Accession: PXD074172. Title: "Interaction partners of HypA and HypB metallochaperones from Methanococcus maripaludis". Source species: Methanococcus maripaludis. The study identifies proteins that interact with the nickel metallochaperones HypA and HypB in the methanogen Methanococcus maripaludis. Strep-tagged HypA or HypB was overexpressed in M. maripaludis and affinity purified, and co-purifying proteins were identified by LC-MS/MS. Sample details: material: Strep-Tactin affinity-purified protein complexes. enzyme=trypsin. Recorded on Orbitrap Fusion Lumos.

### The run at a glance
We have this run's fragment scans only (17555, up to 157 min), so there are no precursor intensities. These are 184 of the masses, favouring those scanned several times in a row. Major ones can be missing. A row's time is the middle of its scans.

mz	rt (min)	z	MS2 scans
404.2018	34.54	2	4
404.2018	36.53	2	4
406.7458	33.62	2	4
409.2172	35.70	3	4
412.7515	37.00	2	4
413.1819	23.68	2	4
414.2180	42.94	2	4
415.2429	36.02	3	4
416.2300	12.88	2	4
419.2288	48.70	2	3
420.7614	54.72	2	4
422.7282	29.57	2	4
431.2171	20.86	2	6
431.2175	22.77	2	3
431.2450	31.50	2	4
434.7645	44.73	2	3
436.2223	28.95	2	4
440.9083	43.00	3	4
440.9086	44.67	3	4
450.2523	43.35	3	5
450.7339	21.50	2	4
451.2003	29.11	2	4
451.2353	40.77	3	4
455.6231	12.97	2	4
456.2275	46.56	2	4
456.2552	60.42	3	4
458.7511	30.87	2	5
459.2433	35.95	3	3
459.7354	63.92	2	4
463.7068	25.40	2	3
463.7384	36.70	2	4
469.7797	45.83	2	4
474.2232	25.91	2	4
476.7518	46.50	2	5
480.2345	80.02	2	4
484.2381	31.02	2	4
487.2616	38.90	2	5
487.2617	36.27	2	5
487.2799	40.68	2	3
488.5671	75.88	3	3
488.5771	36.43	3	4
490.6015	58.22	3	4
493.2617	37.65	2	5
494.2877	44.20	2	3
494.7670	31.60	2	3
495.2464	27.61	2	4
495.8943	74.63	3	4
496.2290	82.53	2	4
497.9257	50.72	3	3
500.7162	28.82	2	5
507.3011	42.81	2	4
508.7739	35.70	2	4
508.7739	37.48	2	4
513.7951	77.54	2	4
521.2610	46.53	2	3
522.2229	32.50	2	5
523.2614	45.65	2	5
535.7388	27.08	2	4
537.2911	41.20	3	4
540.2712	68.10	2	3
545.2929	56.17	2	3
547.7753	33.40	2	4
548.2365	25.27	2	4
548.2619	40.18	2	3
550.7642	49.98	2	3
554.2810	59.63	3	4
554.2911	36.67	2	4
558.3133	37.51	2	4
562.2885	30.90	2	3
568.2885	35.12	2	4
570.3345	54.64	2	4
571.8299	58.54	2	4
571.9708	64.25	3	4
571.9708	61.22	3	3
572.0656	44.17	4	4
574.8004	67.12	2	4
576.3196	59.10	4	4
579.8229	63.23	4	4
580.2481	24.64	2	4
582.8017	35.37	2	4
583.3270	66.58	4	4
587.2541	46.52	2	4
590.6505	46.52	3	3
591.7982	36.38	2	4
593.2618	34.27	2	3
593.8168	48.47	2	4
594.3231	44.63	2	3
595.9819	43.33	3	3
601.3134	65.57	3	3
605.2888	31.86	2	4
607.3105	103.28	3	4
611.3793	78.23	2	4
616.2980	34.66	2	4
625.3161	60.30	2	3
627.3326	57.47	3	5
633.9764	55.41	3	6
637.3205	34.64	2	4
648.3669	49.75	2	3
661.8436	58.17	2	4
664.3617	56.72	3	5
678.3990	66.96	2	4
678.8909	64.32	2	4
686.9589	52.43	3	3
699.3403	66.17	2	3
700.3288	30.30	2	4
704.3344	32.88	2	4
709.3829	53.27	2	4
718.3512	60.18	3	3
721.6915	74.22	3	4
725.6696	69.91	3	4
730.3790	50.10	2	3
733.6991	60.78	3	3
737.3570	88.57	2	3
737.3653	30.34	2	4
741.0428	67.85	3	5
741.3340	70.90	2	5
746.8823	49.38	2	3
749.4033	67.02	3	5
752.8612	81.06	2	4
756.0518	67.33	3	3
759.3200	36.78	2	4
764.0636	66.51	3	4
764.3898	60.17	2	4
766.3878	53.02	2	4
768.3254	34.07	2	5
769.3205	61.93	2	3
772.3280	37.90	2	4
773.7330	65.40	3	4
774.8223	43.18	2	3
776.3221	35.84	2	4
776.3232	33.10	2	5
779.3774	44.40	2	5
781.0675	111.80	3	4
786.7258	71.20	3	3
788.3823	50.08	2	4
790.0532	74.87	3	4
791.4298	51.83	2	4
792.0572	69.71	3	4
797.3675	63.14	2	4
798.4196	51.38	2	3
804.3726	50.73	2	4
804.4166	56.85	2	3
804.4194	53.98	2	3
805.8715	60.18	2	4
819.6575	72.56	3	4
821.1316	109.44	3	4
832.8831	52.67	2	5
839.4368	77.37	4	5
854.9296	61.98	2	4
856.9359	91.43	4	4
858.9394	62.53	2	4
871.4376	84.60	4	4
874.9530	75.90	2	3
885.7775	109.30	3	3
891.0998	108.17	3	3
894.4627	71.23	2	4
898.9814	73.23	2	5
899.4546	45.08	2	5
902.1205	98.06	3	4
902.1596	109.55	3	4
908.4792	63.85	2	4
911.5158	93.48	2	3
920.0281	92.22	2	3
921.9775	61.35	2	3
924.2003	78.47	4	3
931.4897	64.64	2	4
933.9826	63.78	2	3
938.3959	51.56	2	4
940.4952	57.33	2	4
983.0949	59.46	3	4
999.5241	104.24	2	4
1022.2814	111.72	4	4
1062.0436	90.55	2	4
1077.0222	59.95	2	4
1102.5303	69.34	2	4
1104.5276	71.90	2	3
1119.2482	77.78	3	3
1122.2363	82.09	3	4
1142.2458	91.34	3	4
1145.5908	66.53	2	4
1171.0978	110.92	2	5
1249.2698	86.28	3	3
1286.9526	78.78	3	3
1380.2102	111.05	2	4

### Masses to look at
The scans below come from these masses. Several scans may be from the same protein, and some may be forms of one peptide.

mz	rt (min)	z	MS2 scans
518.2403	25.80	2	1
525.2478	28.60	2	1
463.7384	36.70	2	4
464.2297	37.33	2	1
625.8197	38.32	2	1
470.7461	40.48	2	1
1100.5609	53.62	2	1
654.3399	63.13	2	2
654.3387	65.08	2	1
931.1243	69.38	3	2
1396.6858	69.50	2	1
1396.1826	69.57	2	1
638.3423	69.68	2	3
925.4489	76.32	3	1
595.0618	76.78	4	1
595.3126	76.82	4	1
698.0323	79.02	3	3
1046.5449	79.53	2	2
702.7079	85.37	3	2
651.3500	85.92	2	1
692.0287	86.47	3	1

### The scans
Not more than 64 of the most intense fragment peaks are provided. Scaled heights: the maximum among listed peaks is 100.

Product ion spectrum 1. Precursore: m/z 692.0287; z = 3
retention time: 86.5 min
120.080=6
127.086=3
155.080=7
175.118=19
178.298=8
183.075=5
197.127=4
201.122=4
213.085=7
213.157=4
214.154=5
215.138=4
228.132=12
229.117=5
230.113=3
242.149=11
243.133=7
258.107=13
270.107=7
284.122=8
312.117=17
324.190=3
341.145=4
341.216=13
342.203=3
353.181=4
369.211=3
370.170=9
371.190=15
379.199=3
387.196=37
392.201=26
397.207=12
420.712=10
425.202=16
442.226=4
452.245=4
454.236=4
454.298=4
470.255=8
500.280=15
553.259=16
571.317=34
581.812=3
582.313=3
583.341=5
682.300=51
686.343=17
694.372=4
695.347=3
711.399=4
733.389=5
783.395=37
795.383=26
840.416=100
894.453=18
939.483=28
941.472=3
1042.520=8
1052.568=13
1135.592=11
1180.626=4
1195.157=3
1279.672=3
Fragment matches: 127.086 int(GP-CO), 155.080 int(GP), 175.118 y1, 183.075 b2-H2O, 213.085 int(PD), 213.157 int(IV), 214.154 int(LQ-CO), 215.138 int(EL-CO), 228.132 int(VQ), 242.149 int(LQ), 243.133 int(EL), 270.107 int(GPD), 284.122 int(PDA), 312.117 b3-H2O, 324.190 int(E(-18.01)IV), 341.145 int(GPDA), 341.216 int(IVQ), 353.181 int(LQE(-18.01)), 370.170 y3-NH3, 371.190 int(ELQ), 387.196 y3, 392.201 y7^2, 397.207 int(PDAL), 420.712 y8^2, 425.202 b4-H2O, 442.226 int(AELQ), 452.245 int(QE(-18.01)IV), 454.298 int(IVQL), 500.280 y4, 553.259 b5-H2O, 571.317 y5, 581.812 y11-H2O^2, 582.313 y11-H2O^2 M+1, 682.300 b6, 686.343 y6, 783.395 y7, 795.383 b7, 840.416 y8, 894.453 b8, 939.483 y9, 1052.568 y10, 1135.592 b10, 1180.626 y11
Hits:
#1 EAELQE(-18.01)IVQLVGPDALPDR, 0.40
#2 E(-18.01)AELQEIVQLVGPDALPDR, 0.25
#3 EAE(-18.01)LQEIVQLVGPDALPDR, 0.20
Too few site-determining ions to place the modification firmly.
From: A-type ATP synthase subunit A (atpA, Q6LYE7)

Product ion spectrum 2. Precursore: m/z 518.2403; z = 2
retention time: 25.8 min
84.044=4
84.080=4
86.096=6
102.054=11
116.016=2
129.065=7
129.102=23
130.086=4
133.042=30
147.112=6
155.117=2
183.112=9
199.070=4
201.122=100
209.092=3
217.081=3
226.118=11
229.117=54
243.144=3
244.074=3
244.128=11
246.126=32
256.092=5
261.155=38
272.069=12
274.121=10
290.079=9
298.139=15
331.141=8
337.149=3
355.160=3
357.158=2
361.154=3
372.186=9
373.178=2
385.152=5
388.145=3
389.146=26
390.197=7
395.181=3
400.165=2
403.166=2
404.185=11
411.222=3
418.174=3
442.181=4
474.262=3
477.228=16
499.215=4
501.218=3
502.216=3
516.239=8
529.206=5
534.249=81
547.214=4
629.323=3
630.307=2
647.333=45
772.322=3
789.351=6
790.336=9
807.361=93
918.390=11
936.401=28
Fragment matches: 84.044 Imm-E-H2O, 84.080 Imm-K-NH3, 86.096 Imm-L/I, 102.054 Imm-E, 129.102 y1-H2O, 130.086 y1-NH3, 133.042 Imm-C(cam), 147.112 y1, 199.070 int(SE-H2O), 201.122 a2, 217.081 int(SE), 229.117 b2, 243.144 y2-H2O, 244.128 y2-NH3, 246.126 int(C(+57.02)L-CO), 261.155 y2, 272.069 int(EC(+57.02)-H2O), 274.121 int(C(+57.02)L), 290.079 int(EC(+57.02)), 331.141 int(C(+57.02)LG), 361.154 a3, 372.186 y3-H2O, 385.152 int(EC(+57.02)L-H2O), 388.145 int(GSEN), 389.146 b3, 390.197 y3, 395.181 y7-H2O^2, 403.166 int(EC(+57.02)L), 404.185 y7^2, 418.174 int(C(+57.02)LGS), 477.228 y4, 516.239 y5-H2O, 534.249 y5, 629.323 y6-H2O, 630.307 y6-NH3, 647.333 y6, 789.351 y7-H2O, 790.336 y7-NH3, 807.361 y7, 918.390 y8-H2O, 936.401 y8
Hits:
#1 VEC(+57.02)LGSENK, 0.99
From: A-type ATP synthase subunit A (atpA, Q6LYE7)

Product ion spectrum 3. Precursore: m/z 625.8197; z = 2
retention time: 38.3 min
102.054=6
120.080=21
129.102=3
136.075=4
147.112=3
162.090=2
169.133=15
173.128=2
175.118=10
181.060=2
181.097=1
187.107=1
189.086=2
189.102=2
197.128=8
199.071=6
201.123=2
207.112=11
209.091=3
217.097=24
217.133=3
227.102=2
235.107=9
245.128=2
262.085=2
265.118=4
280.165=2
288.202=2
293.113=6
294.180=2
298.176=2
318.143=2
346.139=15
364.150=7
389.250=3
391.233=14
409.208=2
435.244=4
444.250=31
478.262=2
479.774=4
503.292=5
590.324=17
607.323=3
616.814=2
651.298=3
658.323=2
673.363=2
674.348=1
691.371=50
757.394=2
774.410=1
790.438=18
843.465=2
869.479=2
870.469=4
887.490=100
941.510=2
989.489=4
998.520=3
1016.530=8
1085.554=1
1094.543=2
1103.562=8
Fragment matches: 102.054 Imm-E, 120.080 Imm-F, 169.133 int(PV-CO), 173.128 int(VT-CO), 175.118 y1, 189.086 int(TS), 197.128 int(PV), 201.123 int(VT), 207.112 a2, 209.091 int(EP-H2O), 217.097 b2-H2O, 227.102 int(EP), 235.107 b2, 280.165 int(PVT-H2O), 288.202 y2, 298.176 int(PVT), 346.139 b3-H2O, 364.150 b3, 389.250 y3, 435.244 y8-H2O^2, 444.250 y8^2, 503.292 y4, 590.324 y5, 616.814 precursor-H2O^2, 673.363 y6-H2O, 674.348 y6-NH3, 691.371 y6, 790.438 y7, 869.479 y8-H2O, 870.469 y8-NH3, 887.490 y8, 998.520 y9-H2O, 1016.530 y9, 1085.554 y10-H2O, 1103.562 y10
Hits:
#1 FSEPVTSNTLR, 0.99
From: A-type ATP synthase subunit A (atpA, Q6LYE7)

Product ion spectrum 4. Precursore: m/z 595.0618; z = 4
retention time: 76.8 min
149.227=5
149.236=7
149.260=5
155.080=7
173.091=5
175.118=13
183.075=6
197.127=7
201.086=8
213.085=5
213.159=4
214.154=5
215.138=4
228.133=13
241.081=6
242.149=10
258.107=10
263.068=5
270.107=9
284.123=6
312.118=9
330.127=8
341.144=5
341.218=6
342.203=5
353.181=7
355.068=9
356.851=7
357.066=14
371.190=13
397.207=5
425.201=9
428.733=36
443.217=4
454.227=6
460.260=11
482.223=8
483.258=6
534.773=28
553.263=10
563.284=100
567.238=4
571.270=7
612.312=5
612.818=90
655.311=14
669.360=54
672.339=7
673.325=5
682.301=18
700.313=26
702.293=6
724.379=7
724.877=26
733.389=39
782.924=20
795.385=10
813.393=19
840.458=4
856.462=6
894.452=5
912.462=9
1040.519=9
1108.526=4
Fragment matches: 155.080 int(GP), 173.091 a2, 175.118 y1, 183.075 b2-H2O, 201.086 b2, 213.085 int(PD), 213.159 int(IV), 214.154 int(LQ-CO), 228.133 int(VQ), 242.149 int(LQ), 258.107 int(QE), 270.107 int(GPD), 284.123 int(PDA), 312.118 b3-H2O, 330.127 b3, 341.144 int(GPDA), 341.218 int(IVQ), 342.203 int(EIV), 353.181 int(ELQ-H2O), 356.851 y9^3, 371.190 int(ELQ), 397.207 int(PDAL), 425.201 b4-H2O, 428.733 y7^2, 443.217 b4, 460.260 y3, 534.773 y9^2, 553.263 b5-H2O, 563.284 y10^2, 571.270 b5, 612.818 y11^2, 655.311 y5-NH3, 669.360 y12^2, 672.339 y5, 682.301 b6-H2O, 700.313 b6, 724.379 y13-H2O^2, 724.877 y13-NH3^2, 733.389 y13^2, 782.924 y14^2, 795.385 b7-H2O, 813.393 b7, 856.462 y7, 894.452 b8-H2O, 912.462 b8, 1040.519 b9, 1108.526 y10-NH3
Hits:
#1 EAELQEIVQLVGPDALPDRER, 0.99
From: A-type ATP synthase subunit A (atpA, Q6LYE7)

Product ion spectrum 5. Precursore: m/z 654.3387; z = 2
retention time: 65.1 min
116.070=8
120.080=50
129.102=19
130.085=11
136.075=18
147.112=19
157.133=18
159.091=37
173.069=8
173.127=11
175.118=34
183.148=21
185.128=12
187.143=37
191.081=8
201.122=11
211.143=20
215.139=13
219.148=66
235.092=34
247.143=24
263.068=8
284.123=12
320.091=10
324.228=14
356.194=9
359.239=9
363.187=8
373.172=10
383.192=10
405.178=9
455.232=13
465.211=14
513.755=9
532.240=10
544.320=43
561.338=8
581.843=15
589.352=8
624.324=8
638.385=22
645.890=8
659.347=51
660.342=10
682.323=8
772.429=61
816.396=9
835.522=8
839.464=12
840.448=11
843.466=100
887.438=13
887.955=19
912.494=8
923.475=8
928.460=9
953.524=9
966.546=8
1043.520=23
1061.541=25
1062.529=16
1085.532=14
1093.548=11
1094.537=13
Fragment matches: 120.080 Imm-F, 157.133 int(AL-CO), 159.091 Imm-W, 175.118 y1, 185.128 int(AL), 219.148 a2, 247.143 b2, 359.239 y3, 465.211 b3, 544.320 y5, 659.347 y6, 772.429 y7, 843.466 y8, 1043.520 y9-H2O, 1061.541 y9, 1062.529 b9
Hits:
#1 VFW(+31.99)ALDANLAR, 0.90
From: A-type ATP synthase subunit A (atpA, Q6LYE7)

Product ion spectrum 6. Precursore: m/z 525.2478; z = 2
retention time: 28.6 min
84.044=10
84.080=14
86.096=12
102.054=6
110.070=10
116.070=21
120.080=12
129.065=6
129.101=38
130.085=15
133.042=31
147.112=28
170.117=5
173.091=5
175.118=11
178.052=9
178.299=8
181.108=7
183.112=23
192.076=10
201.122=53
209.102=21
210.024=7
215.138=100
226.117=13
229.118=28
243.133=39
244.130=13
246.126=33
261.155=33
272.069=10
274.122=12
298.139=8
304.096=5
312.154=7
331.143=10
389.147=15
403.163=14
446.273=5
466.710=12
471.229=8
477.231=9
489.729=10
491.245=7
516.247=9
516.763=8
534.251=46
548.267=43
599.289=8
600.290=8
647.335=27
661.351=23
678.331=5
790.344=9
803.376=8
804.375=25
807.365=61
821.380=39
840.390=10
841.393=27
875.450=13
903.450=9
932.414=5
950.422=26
Compared with scan 2, this peptide measures about 14.01 Da heavier. The peaks in common include that scan's y1, y2, y4, y5, y6 and y7. Shifted by that mass: that scan's b2 to 243.133, b3 to 403.163, y8 to 950.422.
Fragment matches: 84.044 Imm-E-H2O, 84.080 Imm-K-NH3, 86.096 Imm-L/I, 102.054 Imm-E, 129.101 y1-H2O, 130.085 y1-NH3, 133.042 Imm-C(cam), 147.112 y1, 215.138 a2, 243.133 b2, 244.130 y2-NH3, 261.155 y2, 331.143 int(C(+57.02)LG), 403.163 b3, 466.710 y8-H2O^2, 477.231 y4, 516.247 b4, 534.251 y5, 647.335 y6, 790.344 y7-NH3, 807.365 y7, 932.414 y8-H2O, 950.422 y8
Hits:
#1 VE(+14.02)C(+57.02)LGSENK, 0.70
#2 VEC(+57.02)LGSE(+14.02)NK, 0.20
Too few site-determining ions to place the modification firmly.
From: A-type ATP synthase subunit A (atpA, Q6LYE7)

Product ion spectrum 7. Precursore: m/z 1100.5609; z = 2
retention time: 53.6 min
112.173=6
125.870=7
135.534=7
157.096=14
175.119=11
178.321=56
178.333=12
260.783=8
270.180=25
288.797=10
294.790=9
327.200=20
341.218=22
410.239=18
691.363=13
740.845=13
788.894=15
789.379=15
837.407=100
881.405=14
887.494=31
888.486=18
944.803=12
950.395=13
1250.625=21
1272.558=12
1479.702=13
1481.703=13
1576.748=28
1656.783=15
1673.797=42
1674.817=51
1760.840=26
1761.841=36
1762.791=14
Compared with scan 3, this peptide measures about 949.48 Da heavier. The peaks in common include scan 3's y1, y6 and y8.
Fragment matches: 157.096 int(VG), 175.119 y1, 270.180 b3, 327.200 int(VGAV), 341.218 b4, 691.363 y6, 788.894 y15^2, 837.407 y16^2, 887.494 y8, 1250.625 y11, 1479.702 y14, 1576.748 y15, 1656.783 y16-NH3, 1673.797 y16, 1760.840 y17, 1761.841 y17 M+1
Hits:
#1 IVGAVSPPGGDFSEPVTSNTLR, 0.90
From: A-type ATP synthase subunit A (atpA, Q6LYE7)

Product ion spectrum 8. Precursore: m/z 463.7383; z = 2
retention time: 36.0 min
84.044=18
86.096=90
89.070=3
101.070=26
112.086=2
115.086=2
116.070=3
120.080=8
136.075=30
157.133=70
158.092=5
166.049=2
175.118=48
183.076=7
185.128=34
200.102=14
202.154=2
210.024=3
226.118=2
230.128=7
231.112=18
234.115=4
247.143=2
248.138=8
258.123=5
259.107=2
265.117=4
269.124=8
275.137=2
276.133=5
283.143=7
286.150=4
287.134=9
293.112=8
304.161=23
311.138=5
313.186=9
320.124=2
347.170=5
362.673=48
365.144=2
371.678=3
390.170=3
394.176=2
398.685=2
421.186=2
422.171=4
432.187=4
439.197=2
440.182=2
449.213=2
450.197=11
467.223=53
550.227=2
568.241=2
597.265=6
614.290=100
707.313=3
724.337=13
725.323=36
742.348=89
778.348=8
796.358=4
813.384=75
Fragment matches: 84.044 Imm-E-H2O, 86.096 Imm-L/I, 101.070 Imm-Q, 112.086 Imm-R-NH3, 120.080 Imm-F, 136.075 Imm-Y, 157.133 a2, 158.092 y1-NH3, 175.118 y1, 185.128 b2, 200.102 int(AQ), 248.138 int(QF-CO), 265.117 int(YE-CO), 276.133 int(QF), 283.143 int(FY-CO), 286.150 y2-H2O, 287.134 y2-NH3, 293.112 int(YE), 304.161 y2, 311.138 int(FY), 313.186 b3, 347.170 int(AQF), 362.673 y5-H2O^2, 371.678 y5^2, 398.685 y6-NH3^2, 422.171 int(FYE-H2O), 439.197 int(QFY), 440.182 int(FYE), 449.213 y3-H2O, 450.197 y3-NH3, 467.223 y3, 568.241 int(QFYE), 597.265 y4-NH3, 614.290 y4, 724.337 y5-H2O, 725.323 y5-NH3, 742.348 y5, 796.358 y6-NH3, 813.384 y6
Hits:
#1 LAQFYER, 0.99
From: A-type ATP synthase subunit A (atpA, Q6LYE7)

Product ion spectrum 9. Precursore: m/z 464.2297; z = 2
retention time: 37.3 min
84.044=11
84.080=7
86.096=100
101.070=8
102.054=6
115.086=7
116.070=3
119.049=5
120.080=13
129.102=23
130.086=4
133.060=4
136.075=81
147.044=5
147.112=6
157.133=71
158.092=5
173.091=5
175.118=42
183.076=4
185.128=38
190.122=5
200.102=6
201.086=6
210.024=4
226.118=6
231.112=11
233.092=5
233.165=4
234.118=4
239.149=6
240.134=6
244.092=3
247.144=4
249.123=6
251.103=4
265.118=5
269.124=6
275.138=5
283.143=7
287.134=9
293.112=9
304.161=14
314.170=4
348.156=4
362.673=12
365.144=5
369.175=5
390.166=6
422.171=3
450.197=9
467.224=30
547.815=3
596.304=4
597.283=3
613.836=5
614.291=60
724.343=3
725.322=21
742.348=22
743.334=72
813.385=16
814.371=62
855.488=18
Relative to scan 8, the neutral mass is about 0.98 Da heavier. Shared peaks include that scan's b2, y1, y2, y3 and y4. Moved by the same mass: that scan's b3 to 314.170, y5 to 743.334, y6 to 814.371.
Fragment matches: 84.044 Imm-E-H2O, 86.096 Imm-L/I, 102.054 Imm-E, 120.080 Imm-F, 136.075 Imm-Y, 157.133 a2, 158.092 y1-NH3, 173.091 int(AQ(+0.98)-CO), 175.118 y1, 185.128 b2, 201.086 int(AQ(+0.98)), 265.118 int(YE-CO), 287.134 y2-NH3, 293.112 int(YE), 304.161 y2, 314.170 b3, 348.156 int(AQ(+0.98)F), 450.197 y3-NH3, 467.224 y3, 614.291 y4, 725.322 y5-H2O, 743.334 y5, 814.371 y6
Hits:
#1 LAQ(+0.98)FYER, 0.99
From: A-type ATP synthase subunit A (atpA, Q6LYE7)

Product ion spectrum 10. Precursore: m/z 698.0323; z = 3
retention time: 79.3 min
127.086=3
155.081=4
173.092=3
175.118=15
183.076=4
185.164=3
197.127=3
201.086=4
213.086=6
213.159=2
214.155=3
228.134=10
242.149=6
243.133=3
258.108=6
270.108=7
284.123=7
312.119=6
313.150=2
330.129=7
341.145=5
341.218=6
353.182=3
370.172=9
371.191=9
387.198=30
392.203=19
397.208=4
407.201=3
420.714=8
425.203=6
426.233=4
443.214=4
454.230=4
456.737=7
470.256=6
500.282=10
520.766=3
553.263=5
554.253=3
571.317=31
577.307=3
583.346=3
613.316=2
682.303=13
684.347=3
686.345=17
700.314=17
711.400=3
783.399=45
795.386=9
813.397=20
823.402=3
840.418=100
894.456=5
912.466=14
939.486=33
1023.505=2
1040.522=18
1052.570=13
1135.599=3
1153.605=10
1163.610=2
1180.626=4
Against scan 4, the neutral mass is about 285.14 Da lighter. Recurring here: scan 4's b2, b3, b4, b6, b7, b8, b9 and y1. Moved by the same mass, divided by the ion's charge: scan 4's y5 to 387.198 (y3 here), y7 to 571.317 (y5 here), y9^2 to 392.203 (y7^2 here), y10^2 to 420.714 (y8^2 here).
Fragment matches: 127.086 int(GP-CO), 155.081 int(GP), 173.092 a2, 175.118 y1, 183.076 b2-H2O, 185.164 int(IV-CO), 201.086 b2, 213.086 int(PD), 213.159 int(IV), 214.155 int(LQ-CO), 228.134 int(VQ), 242.149 int(LQ), 243.133 int(EL), 258.108 int(QE), 270.108 int(GPD), 284.123 int(PDA), 312.119 b3-H2O, 330.129 b3, 341.145 int(GPDA), 341.218 int(IVQ), 353.182 int(ELQ-H2O), 370.172 y3-NH3, 371.191 int(ELQ), 387.198 y3, 392.203 y7^2, 397.208 int(PDAL), 420.714 y8^2, 425.203 b4-H2O, 443.214 b4, 470.256 int(QEIV), 500.282 y4, 553.263 b5-H2O, 571.317 y5, 682.303 b6-H2O, 686.345 y6, 700.314 b6, 783.399 y7, 795.386 b7-H2O, 813.397 b7, 840.418 y8, 894.456 b8-H2O, 912.466 b8, 939.486 y9, 1023.505 b9-NH3, 1040.522 b9, 1052.570 y10, 1135.599 b10-H2O, 1153.605 b10, 1163.610 y11-NH3, 1180.626 y11
Hits:
#1 EAELQEIVQLVGPDALPDR, 0.99
From: A-type ATP synthase subunit A (atpA, Q6LYE7)

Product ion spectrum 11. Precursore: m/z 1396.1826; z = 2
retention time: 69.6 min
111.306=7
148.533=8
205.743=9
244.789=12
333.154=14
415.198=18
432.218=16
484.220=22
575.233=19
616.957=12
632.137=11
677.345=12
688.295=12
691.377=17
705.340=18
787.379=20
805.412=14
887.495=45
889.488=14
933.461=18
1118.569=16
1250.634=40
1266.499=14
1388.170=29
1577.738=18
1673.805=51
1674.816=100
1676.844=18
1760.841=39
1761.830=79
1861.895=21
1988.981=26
Compared with scan 7, the neutral mass is about 591.24 Da heavier. The peaks in common include scan 7's y6, y8, y11, y16 and y17.
Fragment matches: 333.154 b3, 415.198 b4-NH3, 432.218 b4, 575.233 b5-NH3, 677.345 a6, 691.377 y6, 705.340 b6, 787.379 b7-NH3, 887.495 y8, 1118.569 b11, 1250.634 y11, 1673.805 y16, 1674.816 y16 M+1, 1760.841 y17, 1761.830 y17 M+1
Hits:
#1 QGFVC(+57.02)IVGAVSPPGGDFSEPVTSNTLR, 0.90
From: A-type ATP synthase subunit A (atpA, Q6LYE7)

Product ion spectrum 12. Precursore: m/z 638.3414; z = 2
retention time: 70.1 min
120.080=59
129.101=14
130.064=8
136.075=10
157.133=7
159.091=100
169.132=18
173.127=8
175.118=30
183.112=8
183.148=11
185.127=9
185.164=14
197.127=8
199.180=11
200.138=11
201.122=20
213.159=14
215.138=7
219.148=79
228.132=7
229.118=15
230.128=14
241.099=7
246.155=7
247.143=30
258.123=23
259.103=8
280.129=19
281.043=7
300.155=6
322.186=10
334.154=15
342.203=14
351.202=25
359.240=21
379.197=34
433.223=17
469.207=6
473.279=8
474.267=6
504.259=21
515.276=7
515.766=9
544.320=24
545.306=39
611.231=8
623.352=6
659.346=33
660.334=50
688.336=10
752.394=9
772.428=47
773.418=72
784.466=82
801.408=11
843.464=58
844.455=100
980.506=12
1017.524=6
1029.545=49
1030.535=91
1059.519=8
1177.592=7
Relative to scan 5, this peptide measures about 31.99 Da lighter. Recurring here: that scan's b2, y1, y3, y5, y6, y7 and y8. Shifted by that mass: scan 5's b3 to 433.223, b9 to 1030.535, y9 to 1029.545.
Fragment matches: 120.080 Imm-F, 157.133 int(AL-CO), 159.091 Imm-W, 175.118 y1, 185.127 int(AL), 200.138 int(NL-CO), 201.122 int(LD-CO), 219.148 a2, 228.132 int(NL), 229.118 int(LD), 230.128 int(WA-CO), 246.155 y2, 247.143 b2, 258.123 int(WA), 300.155 int(ALD), 334.154 int(FW), 359.240 y3, 433.223 b3, 473.279 y4, 504.259 b4, 515.276 y9^2, 544.320 y5, 659.346 y6, 772.428 y7, 843.464 y8, 1029.545 y9, 1030.535 b9
Hits:
#1 VFWALDANLAR, 0.99
From: A-type ATP synthase subunit A (atpA, Q6LYE7)

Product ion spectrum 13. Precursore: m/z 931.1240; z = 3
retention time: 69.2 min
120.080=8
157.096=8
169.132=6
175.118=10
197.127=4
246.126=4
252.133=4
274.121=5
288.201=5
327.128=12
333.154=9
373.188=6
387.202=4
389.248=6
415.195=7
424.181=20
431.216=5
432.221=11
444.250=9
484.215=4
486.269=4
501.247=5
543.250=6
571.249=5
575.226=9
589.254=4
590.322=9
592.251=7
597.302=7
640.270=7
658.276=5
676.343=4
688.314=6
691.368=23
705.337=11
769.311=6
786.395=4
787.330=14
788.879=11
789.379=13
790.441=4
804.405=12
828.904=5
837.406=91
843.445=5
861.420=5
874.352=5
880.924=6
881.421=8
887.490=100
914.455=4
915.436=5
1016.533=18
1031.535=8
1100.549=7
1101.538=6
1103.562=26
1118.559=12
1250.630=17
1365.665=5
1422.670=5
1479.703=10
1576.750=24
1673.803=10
Same neutral mass as scan 11, in a different charge state and at about the same time. Shared peaks include that scan's b3, b4, b6, b11, y6, y8, y11 and y16.
Fragment matches: 120.080 Imm-F, 157.096 int(VG), 169.132 int(PV-CO), 175.118 y1, 197.127 int(PV), 246.126 int(C(+57.02)I-CO), 252.133 int(PPG), 274.121 int(C(+57.02)I), 288.201 y2, 327.128 int(PGGD), 333.154 b3, 373.188 int(VC(+57.02)I), 389.248 y3, 415.195 b4-NH3, 424.181 int(PPGGD), 432.221 b4, 444.250 y8^2, 486.269 y4-NH3, 571.249 int(PPGGDF), 575.226 b5-NH3, 590.322 y5, 592.251 b5, 688.314 b6-NH3, 691.368 y6, 705.337 b6, 786.395 b7-H2O, 788.879 y15^2, 789.379 y15^2 M+1, 790.441 y7, 804.405 b7, 837.406 y16^2, 861.420 b8, 880.924 y17^2, 881.421 y17^2 M+1, 887.490 y8, 914.455 b9-H2O, 915.436 b9-NH3, 1016.533 y9, 1031.535 b10, 1100.549 y22^2, 1101.538 b11-NH3, 1103.562 y10, 1118.559 b11, 1250.630 y11, 1365.665 y12, 1422.670 y13, 1479.703 y14, 1576.750 y15, 1673.803 y16
Hits:
#1 QGFVC(+57.02)IVGAVSPPGGDFSEPVTSNTLR, 0.99
From: A-type ATP synthase subunit A (atpA, Q6LYE7)

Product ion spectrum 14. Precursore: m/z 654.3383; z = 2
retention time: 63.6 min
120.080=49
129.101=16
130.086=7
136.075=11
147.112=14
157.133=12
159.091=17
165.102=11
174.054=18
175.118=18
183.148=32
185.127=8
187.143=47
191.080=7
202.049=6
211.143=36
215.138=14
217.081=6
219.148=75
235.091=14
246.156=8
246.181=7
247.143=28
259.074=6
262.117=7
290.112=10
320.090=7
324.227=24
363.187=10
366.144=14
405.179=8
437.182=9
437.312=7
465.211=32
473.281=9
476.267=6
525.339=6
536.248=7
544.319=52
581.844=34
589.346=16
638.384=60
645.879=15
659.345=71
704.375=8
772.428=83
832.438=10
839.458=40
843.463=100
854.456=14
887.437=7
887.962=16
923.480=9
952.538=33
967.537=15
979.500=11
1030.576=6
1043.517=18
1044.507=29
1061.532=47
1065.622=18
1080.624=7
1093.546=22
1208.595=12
Same precursor as scan 5. Shared peaks include that scan's b2, b3, y1, y5, y6, y7, y8 and y9.
Fragment matches: 120.080 Imm-F, 157.133 int(AL-CO), 159.091 Imm-W, 175.118 y1, 185.127 int(AL), 219.148 a2, 246.156 y2, 247.143 b2, 262.117 int(W(+31.99)A-CO), 290.112 int(W(+31.99)A), 366.144 int(FW(+31.99)), 437.182 int(FW(+31.99)A), 465.211 b3, 473.281 y4, 536.248 b4, 544.319 y5, 659.345 y6, 772.428 y7, 843.463 y8, 1043.517 y9-H2O, 1044.507 b9-H2O, 1061.532 y9, 1208.595 y10
Hits:
#1 VFW(+31.99)ALDANLAR, 0.90
From: A-type ATP synthase subunit A (atpA, Q6LYE7)

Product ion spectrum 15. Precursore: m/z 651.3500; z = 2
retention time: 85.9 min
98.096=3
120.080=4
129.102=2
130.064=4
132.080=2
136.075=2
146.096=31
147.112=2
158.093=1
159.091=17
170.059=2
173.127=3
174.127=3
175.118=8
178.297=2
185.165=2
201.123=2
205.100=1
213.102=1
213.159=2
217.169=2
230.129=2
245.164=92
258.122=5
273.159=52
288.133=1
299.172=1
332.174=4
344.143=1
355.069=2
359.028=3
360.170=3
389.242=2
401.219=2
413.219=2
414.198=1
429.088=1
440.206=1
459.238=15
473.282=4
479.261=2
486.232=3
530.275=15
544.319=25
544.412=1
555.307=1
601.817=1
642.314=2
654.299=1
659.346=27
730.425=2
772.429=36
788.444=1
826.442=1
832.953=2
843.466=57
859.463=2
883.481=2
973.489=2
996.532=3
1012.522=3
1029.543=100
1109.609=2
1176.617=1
Against scan 12, this peptide measures about 26.02 Da heavier. Recurring here: scan 12's y1, y4, y5, y6, y7, y8 and y9. Shifted by that mass: that scan's b2 to 273.159, b3 to 459.238, b4 to 530.275.
Fragment matches: 98.096 a1, 120.080 Imm-F, 158.093 y1-NH3, 159.091 Imm-W, 175.118 y1, 230.129 int(WA-CO), 245.164 a2, 258.122 int(WA), 273.159 b2, 299.172 int(ANL), 414.198 int(LDAN), 459.238 b3, 473.282 y4, 486.232 int(WALD), 530.275 b4, 544.319 y5, 642.314 y6-NH3, 659.346 y6, 772.429 y7, 826.442 y8-NH3, 843.466 y8, 1012.522 y9-NH3, 1029.543 y9, 1176.617 y10
Hits:
#1 (+26.02)-VFWALDANLAR, 0.85
From: A-type ATP synthase subunit A (atpA, Q6LYE7)

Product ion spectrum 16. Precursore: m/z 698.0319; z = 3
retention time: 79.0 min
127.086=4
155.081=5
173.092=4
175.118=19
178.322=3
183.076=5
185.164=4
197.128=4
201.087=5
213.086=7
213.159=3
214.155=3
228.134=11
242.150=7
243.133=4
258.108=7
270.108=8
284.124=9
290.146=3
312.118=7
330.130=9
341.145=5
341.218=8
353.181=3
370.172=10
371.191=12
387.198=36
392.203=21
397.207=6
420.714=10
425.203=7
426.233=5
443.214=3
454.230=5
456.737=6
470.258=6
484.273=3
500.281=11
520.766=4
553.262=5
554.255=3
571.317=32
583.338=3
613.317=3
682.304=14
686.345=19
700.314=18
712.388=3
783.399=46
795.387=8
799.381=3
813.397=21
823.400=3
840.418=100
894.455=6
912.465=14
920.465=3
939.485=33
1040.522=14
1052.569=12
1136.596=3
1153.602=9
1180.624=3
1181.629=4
The same precursor as scan 10 and at about the same time. Shared peaks include that scan's y6, y7, y7^2, y8, y8^2, y9, y10 and y11.
Fragment matches: 127.086 int(GP-CO), 155.081 int(GP), 173.092 a2, 175.118 y1, 183.076 b2-H2O, 185.164 int(IV-CO), 201.087 b2, 213.086 int(PD), 213.159 int(IV), 214.155 int(LQ-CO), 228.134 int(VQ), 242.150 int(LQ), 243.133 int(EL), 258.108 int(QE), 270.108 int(GPD), 284.124 int(PDA), 290.146 y2, 312.118 b3-H2O, 330.130 b3, 341.145 int(GPDA), 341.218 int(IVQ), 353.181 int(ELQ-H2O), 370.172 y3-NH3, 371.191 int(ELQ), 387.198 y3, 392.203 y7^2, 397.207 int(PDAL), 420.714 y8^2, 425.203 b4-H2O, 443.214 b4, 470.258 int(QEIV), 484.273 int(LQEI), 500.281 y4, 553.262 b5-H2O, 571.317 y5, 682.304 b6-H2O, 686.345 y6, 700.314 b6, 783.399 y7, 795.387 b7-H2O, 813.397 b7, 823.400 y8-NH3, 840.418 y8, 894.455 b8-H2O, 912.465 b8, 939.485 y9, 1040.522 b9, 1052.569 y10, 1153.602 b10, 1180.624 y11, 1181.629 y11 M+1
Hits:
#1 EAELQEIVQLVGPDALPDR, 0.99
From: A-type ATP synthase subunit A (atpA, Q6LYE7)

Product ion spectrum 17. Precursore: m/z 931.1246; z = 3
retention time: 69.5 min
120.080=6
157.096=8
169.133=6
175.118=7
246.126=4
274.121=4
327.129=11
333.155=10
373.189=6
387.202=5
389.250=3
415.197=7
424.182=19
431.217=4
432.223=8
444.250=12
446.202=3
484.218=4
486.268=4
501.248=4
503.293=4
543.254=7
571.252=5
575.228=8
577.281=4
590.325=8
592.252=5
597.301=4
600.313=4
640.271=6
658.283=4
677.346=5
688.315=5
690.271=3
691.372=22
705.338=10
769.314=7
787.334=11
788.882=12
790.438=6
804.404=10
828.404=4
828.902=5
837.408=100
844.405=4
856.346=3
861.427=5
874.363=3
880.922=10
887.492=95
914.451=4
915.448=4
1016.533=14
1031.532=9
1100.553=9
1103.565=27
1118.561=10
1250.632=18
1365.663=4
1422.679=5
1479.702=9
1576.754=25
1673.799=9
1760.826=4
Same neutral mass as scan 11, at another charge and at about the same time. Shared peaks include that scan's b4, b6, b11, y6, y8, y11, y16 and y17.
Fragment matches: 120.080 Imm-F, 157.096 int(VG), 175.118 y1, 246.126 int(C(+57.02)I-CO), 274.121 int(C(+57.02)I), 327.129 int(PGGD), 333.155 b3, 373.189 int(VC(+57.02)I), 389.250 y3, 415.197 b4-NH3, 424.182 int(PPGGD), 432.223 b4, 444.250 y8^2, 486.268 y4-NH3, 503.293 y4, 571.252 int(PPGGDF), 575.228 b5-NH3, 590.325 y5, 592.252 b5, 677.346 a6, 688.315 b6-NH3, 691.372 y6, 705.338 b6, 788.882 y15^2, 790.438 y7, 804.404 b7, 828.404 y16-H2O^2, 828.902 y16-NH3^2, 837.408 y16^2, 844.405 b8-NH3, 861.427 b8, 880.922 y17^2, 887.492 y8, 914.451 b9-H2O, 915.448 b9-H2O M+1, 1016.533 y9, 1031.532 b10, 1100.553 y22^2, 1103.565 y10, 1118.561 b11, 1250.632 y11, 1365.663 y12, 1422.679 y13, 1479.702 y14, 1576.754 y15, 1673.799 y16, 1760.826 y17
Hits:
#1 QGFVC(+57.02)IVGAVSPPGGDFSEPVTSNTLR, 0.99
From: A-type ATP synthase subunit A (atpA, Q6LYE7)

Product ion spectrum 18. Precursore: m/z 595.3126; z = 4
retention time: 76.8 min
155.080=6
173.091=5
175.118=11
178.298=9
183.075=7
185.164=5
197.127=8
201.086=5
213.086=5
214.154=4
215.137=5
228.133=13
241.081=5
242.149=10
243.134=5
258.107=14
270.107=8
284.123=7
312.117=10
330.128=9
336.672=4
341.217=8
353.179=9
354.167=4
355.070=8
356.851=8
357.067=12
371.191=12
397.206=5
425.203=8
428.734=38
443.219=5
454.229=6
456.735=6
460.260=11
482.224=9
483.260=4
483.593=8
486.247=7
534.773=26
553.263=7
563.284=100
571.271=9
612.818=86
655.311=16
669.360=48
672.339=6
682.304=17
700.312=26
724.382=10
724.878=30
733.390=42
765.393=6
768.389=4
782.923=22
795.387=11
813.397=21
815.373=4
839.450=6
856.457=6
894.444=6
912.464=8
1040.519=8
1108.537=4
Fragment matches: 155.080 int(GP), 173.091 a2, 175.118 y1, 183.075 b2-H2O, 201.086 b2, 213.086 int(PD), 214.154 int(LQ-CO), 215.137 int(EL-CO), 228.133 int(VQ), 242.149 int(LQ), 243.134 int(EL), 258.107 int(QE), 270.107 int(GPD), 284.123 int(PDA), 312.117 b3-H2O, 330.128 b3, 336.672 y5^2, 341.217 int(IVQ), 353.179 int(ELQ-H2O), 356.851 y9^3, 371.191 int(ELQ), 397.206 int(PDAL), 425.203 b4-H2O, 428.734 y7^2, 460.260 y3, 486.247 y8^2, 534.773 y9^2, 553.263 b5-H2O, 563.284 y10^2, 571.271 b5, 612.818 y11^2, 655.311 y5-NH3, 669.360 y12^2, 672.339 y5, 682.304 b6-H2O, 700.312 b6, 724.382 y13-H2O^2, 724.878 y13-NH3^2, 733.390 y13^2, 768.389 y6-NH3, 782.923 y14^2, 795.387 b7-H2O, 813.397 b7, 856.457 y7, 912.464 b8, 1040.519 b9, 1108.537 y10-NH3
Hits:
#1 EAELQEIVQLVGPDALPDRER as its M+1 isotope, 0.99
From: A-type ATP synthase subunit A (atpA, Q6LYE7)

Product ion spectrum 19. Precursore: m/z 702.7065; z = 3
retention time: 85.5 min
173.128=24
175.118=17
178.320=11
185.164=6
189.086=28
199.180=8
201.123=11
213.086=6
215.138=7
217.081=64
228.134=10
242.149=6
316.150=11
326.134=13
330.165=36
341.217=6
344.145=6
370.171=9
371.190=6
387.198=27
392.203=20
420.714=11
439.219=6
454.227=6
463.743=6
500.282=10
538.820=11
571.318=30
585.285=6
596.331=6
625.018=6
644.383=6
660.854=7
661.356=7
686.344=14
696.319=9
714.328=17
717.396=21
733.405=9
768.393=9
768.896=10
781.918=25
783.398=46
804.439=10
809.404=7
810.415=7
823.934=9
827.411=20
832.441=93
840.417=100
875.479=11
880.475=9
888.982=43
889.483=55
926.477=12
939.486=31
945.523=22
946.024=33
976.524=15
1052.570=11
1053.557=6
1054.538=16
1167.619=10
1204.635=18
Fragment matches: 175.118 y1, 316.150 a3, 326.134 b3-H2O, 341.217 int(IVQ), 344.145 b3, 370.171 y3-NH3, 371.190 int(ELQ), 387.198 y3, 392.203 y7^2, 420.714 y8^2, 439.219 b4-H2O, 500.282 y4, 571.318 y5, 585.285 b5, 686.344 y6, 696.319 b6-H2O, 714.328 b6, 783.398 y7, 809.404 b7-H2O, 827.411 b7, 840.417 y8, 926.477 b8, 939.486 y9, 1052.570 y10, 1053.557 precursor^2, 1054.538 b9, 1167.619 b10
Hits:
#1 E(+14.02)AELQEIVQLVGPDALPDR, 0.45
#2 EAE(+14.02)LQEIVQLVGPDALPDR, 0.45
Too few site-determining ions to place the modification firmly.
From: A-type ATP synthase subunit A (atpA, Q6LYE7)

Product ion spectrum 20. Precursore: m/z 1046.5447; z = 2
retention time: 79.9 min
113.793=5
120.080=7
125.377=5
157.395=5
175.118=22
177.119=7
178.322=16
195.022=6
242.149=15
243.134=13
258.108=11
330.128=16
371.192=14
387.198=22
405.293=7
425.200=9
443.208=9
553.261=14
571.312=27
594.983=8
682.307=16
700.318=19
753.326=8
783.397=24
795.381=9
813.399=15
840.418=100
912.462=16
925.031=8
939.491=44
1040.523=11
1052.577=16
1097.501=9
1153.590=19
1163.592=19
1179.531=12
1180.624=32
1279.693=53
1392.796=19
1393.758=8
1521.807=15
Same neutral mass as scan 10, in a different charge state. Recurring here: that scan's y1, y3, y5, y7, y8, y9, y10 and y11.
Fragment matches: 175.118 y1, 242.149 int(LQ), 243.134 int(EL), 258.108 int(QE), 330.128 b3, 371.192 int(ELQ), 387.198 y3, 425.200 b4-H2O, 443.208 b4, 553.261 b5-H2O, 571.312 y5, 682.307 b6-H2O, 700.318 b6, 783.397 y7, 795.381 b7-H2O, 813.399 b7, 840.418 y8, 912.462 b8, 939.491 y9, 1040.523 b9, 1052.577 y10, 1153.590 b10, 1163.592 y11-NH3, 1180.624 y11, 1279.693 y12, 1392.796 y13, 1521.807 b14
Hits:
#1 EAELQEIVQLVGPDALPDR, 0.99
From: A-type ATP synthase subunit A (atpA, Q6LYE7)

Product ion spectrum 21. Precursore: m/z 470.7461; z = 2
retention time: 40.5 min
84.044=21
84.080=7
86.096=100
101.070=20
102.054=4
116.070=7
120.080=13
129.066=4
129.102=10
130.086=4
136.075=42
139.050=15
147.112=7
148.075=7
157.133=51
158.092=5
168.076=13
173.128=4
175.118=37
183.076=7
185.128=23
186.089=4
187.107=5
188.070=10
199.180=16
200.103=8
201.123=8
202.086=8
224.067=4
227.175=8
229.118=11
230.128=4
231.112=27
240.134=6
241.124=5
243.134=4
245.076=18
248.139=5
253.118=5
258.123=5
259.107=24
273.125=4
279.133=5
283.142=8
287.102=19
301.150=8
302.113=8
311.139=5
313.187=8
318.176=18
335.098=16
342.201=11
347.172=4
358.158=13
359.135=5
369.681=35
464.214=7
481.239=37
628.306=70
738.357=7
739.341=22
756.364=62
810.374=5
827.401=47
Compared with scan 8, the neutral mass is about 14.02 Da heavier. Shared peaks include that scan's b2, b3 and y1. Moved by the same mass: that scan's y2 to 318.176, y3 to 481.239, y4 to 628.306, y5 to 756.364, y6 to 827.401.
Fragment matches: 84.044 Imm-Q-NH3, 86.096 Imm-L/I, 101.070 Imm-Q, 120.080 Imm-F, 136.075 Imm-Y, 157.133 a2, 158.092 y1-NH3, 175.118 y1, 185.128 b2, 200.103 int(AQ), 283.142 int(FY-CO), 301.150 y2-NH3, 311.139 int(FY), 313.187 b3, 318.176 y2, 347.172 int(AQF), 369.681 y5-H2O^2, 464.214 y3-NH3, 481.239 y3, 628.306 y4, 738.357 y5-H2O, 739.341 y5-NH3, 756.364 y5, 810.374 y6-NH3, 827.401 y6
Hits:
#1 LAQFYE(+14.02)R, 0.90
From: A-type ATP synthase subunit A (atpA, Q6LYE7)

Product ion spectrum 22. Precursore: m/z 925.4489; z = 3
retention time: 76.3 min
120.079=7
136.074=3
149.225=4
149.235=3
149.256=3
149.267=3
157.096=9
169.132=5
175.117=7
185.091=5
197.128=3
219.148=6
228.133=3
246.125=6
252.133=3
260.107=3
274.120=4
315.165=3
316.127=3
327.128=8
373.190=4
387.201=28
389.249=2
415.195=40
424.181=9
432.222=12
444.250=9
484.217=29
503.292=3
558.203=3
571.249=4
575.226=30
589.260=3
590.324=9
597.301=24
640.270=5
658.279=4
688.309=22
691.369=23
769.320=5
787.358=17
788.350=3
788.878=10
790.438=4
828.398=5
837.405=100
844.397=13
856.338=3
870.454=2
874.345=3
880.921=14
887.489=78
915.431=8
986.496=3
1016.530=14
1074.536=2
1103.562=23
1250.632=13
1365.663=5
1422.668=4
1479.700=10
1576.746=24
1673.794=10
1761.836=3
Relative to scan 13, this peptide measures about 17.03 Da lighter. Shared peaks include scan 13's y12, y13, y14, y15, y15^2, y16, y16^2 and y17^2. Shifted by that mass: that scan's b3 to 316.127, b4 to 415.195, b5 to 575.226, b6 to 688.309, b8 to 844.397.
Fragment matches: 120.079 Imm-F, 157.096 int(VG), 169.132 int(PV-CO), 175.117 y1, 185.091 int(SP), 197.128 int(PV), 228.133 int(VGA), 246.125 int(C(+57.02)I-CO), 252.133 int(PPG), 260.107 int(VC(+57.02)), 274.120 int(C(+57.02)I), 315.165 int(GAVS), 316.127 b3, 327.128 int(PGGD), 373.190 int(VC(+57.02)I), 387.201 a4, 389.249 y3, 415.195 b4, 424.181 int(PPGGD), 444.250 y8^2, 503.292 y4, 558.203 b5-NH3, 571.249 int(PPGGDF), 575.226 b5, 590.324 y5, 688.309 b6, 691.369 y6, 788.878 y15^2, 790.438 y7, 828.398 y16-H2O^2, 837.405 y16^2, 844.397 b8, 870.454 y8-NH3, 880.921 y17^2, 887.489 y8, 915.431 b9, 1016.530 y9, 1103.562 y10, 1250.632 y11, 1365.663 y12, 1422.668 y13, 1479.700 y14, 1576.746 y15, 1673.794 y16
Hits:
#1 (-17.03)-QGFVC(+57.02)IVGAVSPPGGDFSEPVTSNTLR, 0.99
From: A-type ATP synthase subunit A (atpA, Q6LYE7)

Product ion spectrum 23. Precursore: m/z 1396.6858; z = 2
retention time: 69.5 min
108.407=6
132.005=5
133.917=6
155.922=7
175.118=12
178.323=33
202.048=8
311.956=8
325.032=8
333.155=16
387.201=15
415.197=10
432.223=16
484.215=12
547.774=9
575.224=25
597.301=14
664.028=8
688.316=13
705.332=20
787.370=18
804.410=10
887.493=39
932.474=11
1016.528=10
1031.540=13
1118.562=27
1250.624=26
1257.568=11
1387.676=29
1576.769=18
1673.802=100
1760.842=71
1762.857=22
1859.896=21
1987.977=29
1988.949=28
Fragment matches: 175.118 y1, 333.155 b3, 415.197 b4-NH3, 432.223 b4, 575.224 b5-NH3, 688.316 b6-NH3, 705.332 b6, 787.370 b7-NH3, 804.410 b7, 887.493 y8, 932.474 b9, 1016.528 y9, 1031.540 b10, 1118.562 b11, 1250.624 y11, 1387.676 precursor-NH3^2, 1576.769 y15, 1673.802 y16, 1760.842 y17, 1859.896 y18, 1987.977 y20
Hits:
#1 QGFVC(+57.02)IVGAVSPPGGDFSEPVTSNTLR as its M+1 isotope, 0.90
From: A-type ATP synthase subunit A (atpA, Q6LYE7)

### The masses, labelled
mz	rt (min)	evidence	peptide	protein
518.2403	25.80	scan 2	VEC(+57.02)LGSENK	atpA
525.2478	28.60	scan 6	VE(+14.02)C(+57.02)LGSENK (site uncertain)	atpA
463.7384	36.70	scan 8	LAQFYER	atpA
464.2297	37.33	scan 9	LAQ(+0.98)FYER	atpA
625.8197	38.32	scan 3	FSEPVTSNTLR	atpA
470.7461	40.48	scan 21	LAQFYE(+14.02)R	atpA
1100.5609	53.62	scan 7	IVGAVSPPGGDFSEPVTSNTLR	atpA
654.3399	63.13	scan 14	VFW(+31.99)ALDANLAR	atpA
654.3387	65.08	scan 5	VFW(+31.99)ALDANLAR	atpA
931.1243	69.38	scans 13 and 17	QGFVC(+57.02)IVGAVSPPGGDFSEPVTSNTLR	atpA
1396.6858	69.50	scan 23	QGFVC(+57.02)IVGAVSPPGGDFSEPVTSNTLR as its M+1 isotope	atpA
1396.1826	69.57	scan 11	QGFVC(+57.02)IVGAVSPPGGDFSEPVTSNTLR	atpA
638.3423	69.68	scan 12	VFWALDANLAR	atpA
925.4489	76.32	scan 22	(-17.03)-QGFVC(+57.02)IVGAVSPPGGDFSEPVTSNTLR	atpA
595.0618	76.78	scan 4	EAELQEIVQLVGPDALPDRER	atpA
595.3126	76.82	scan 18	EAELQEIVQLVGPDALPDRER as its M+1 isotope	atpA
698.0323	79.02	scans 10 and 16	EAELQEIVQLVGPDALPDR	atpA
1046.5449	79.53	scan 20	EAELQEIVQLVGPDALPDR	atpA
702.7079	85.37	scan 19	E(+14.02)AELQEIVQLVGPDALPDR (site uncertain)	atpA
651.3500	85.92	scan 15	(+26.02)-VFWALDANLAR	atpA
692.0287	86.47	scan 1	EAELQE(-18.01)IVQLVGPDALPDR (site uncertain)	atpA

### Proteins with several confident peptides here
- Scans 1, 2, 3, 4, 5, 6, 7, 8, 9, 10, 11, 12, 13, 14, 15, 16, 17, 18, 19, 20, 21, 22 and 23: 8 peptides of A-type ATP synthase subunit A (atpA, Q6LYE7). These scans cover residues 362-368, 372-407, 411-421 and 467-487 of its 586 residues.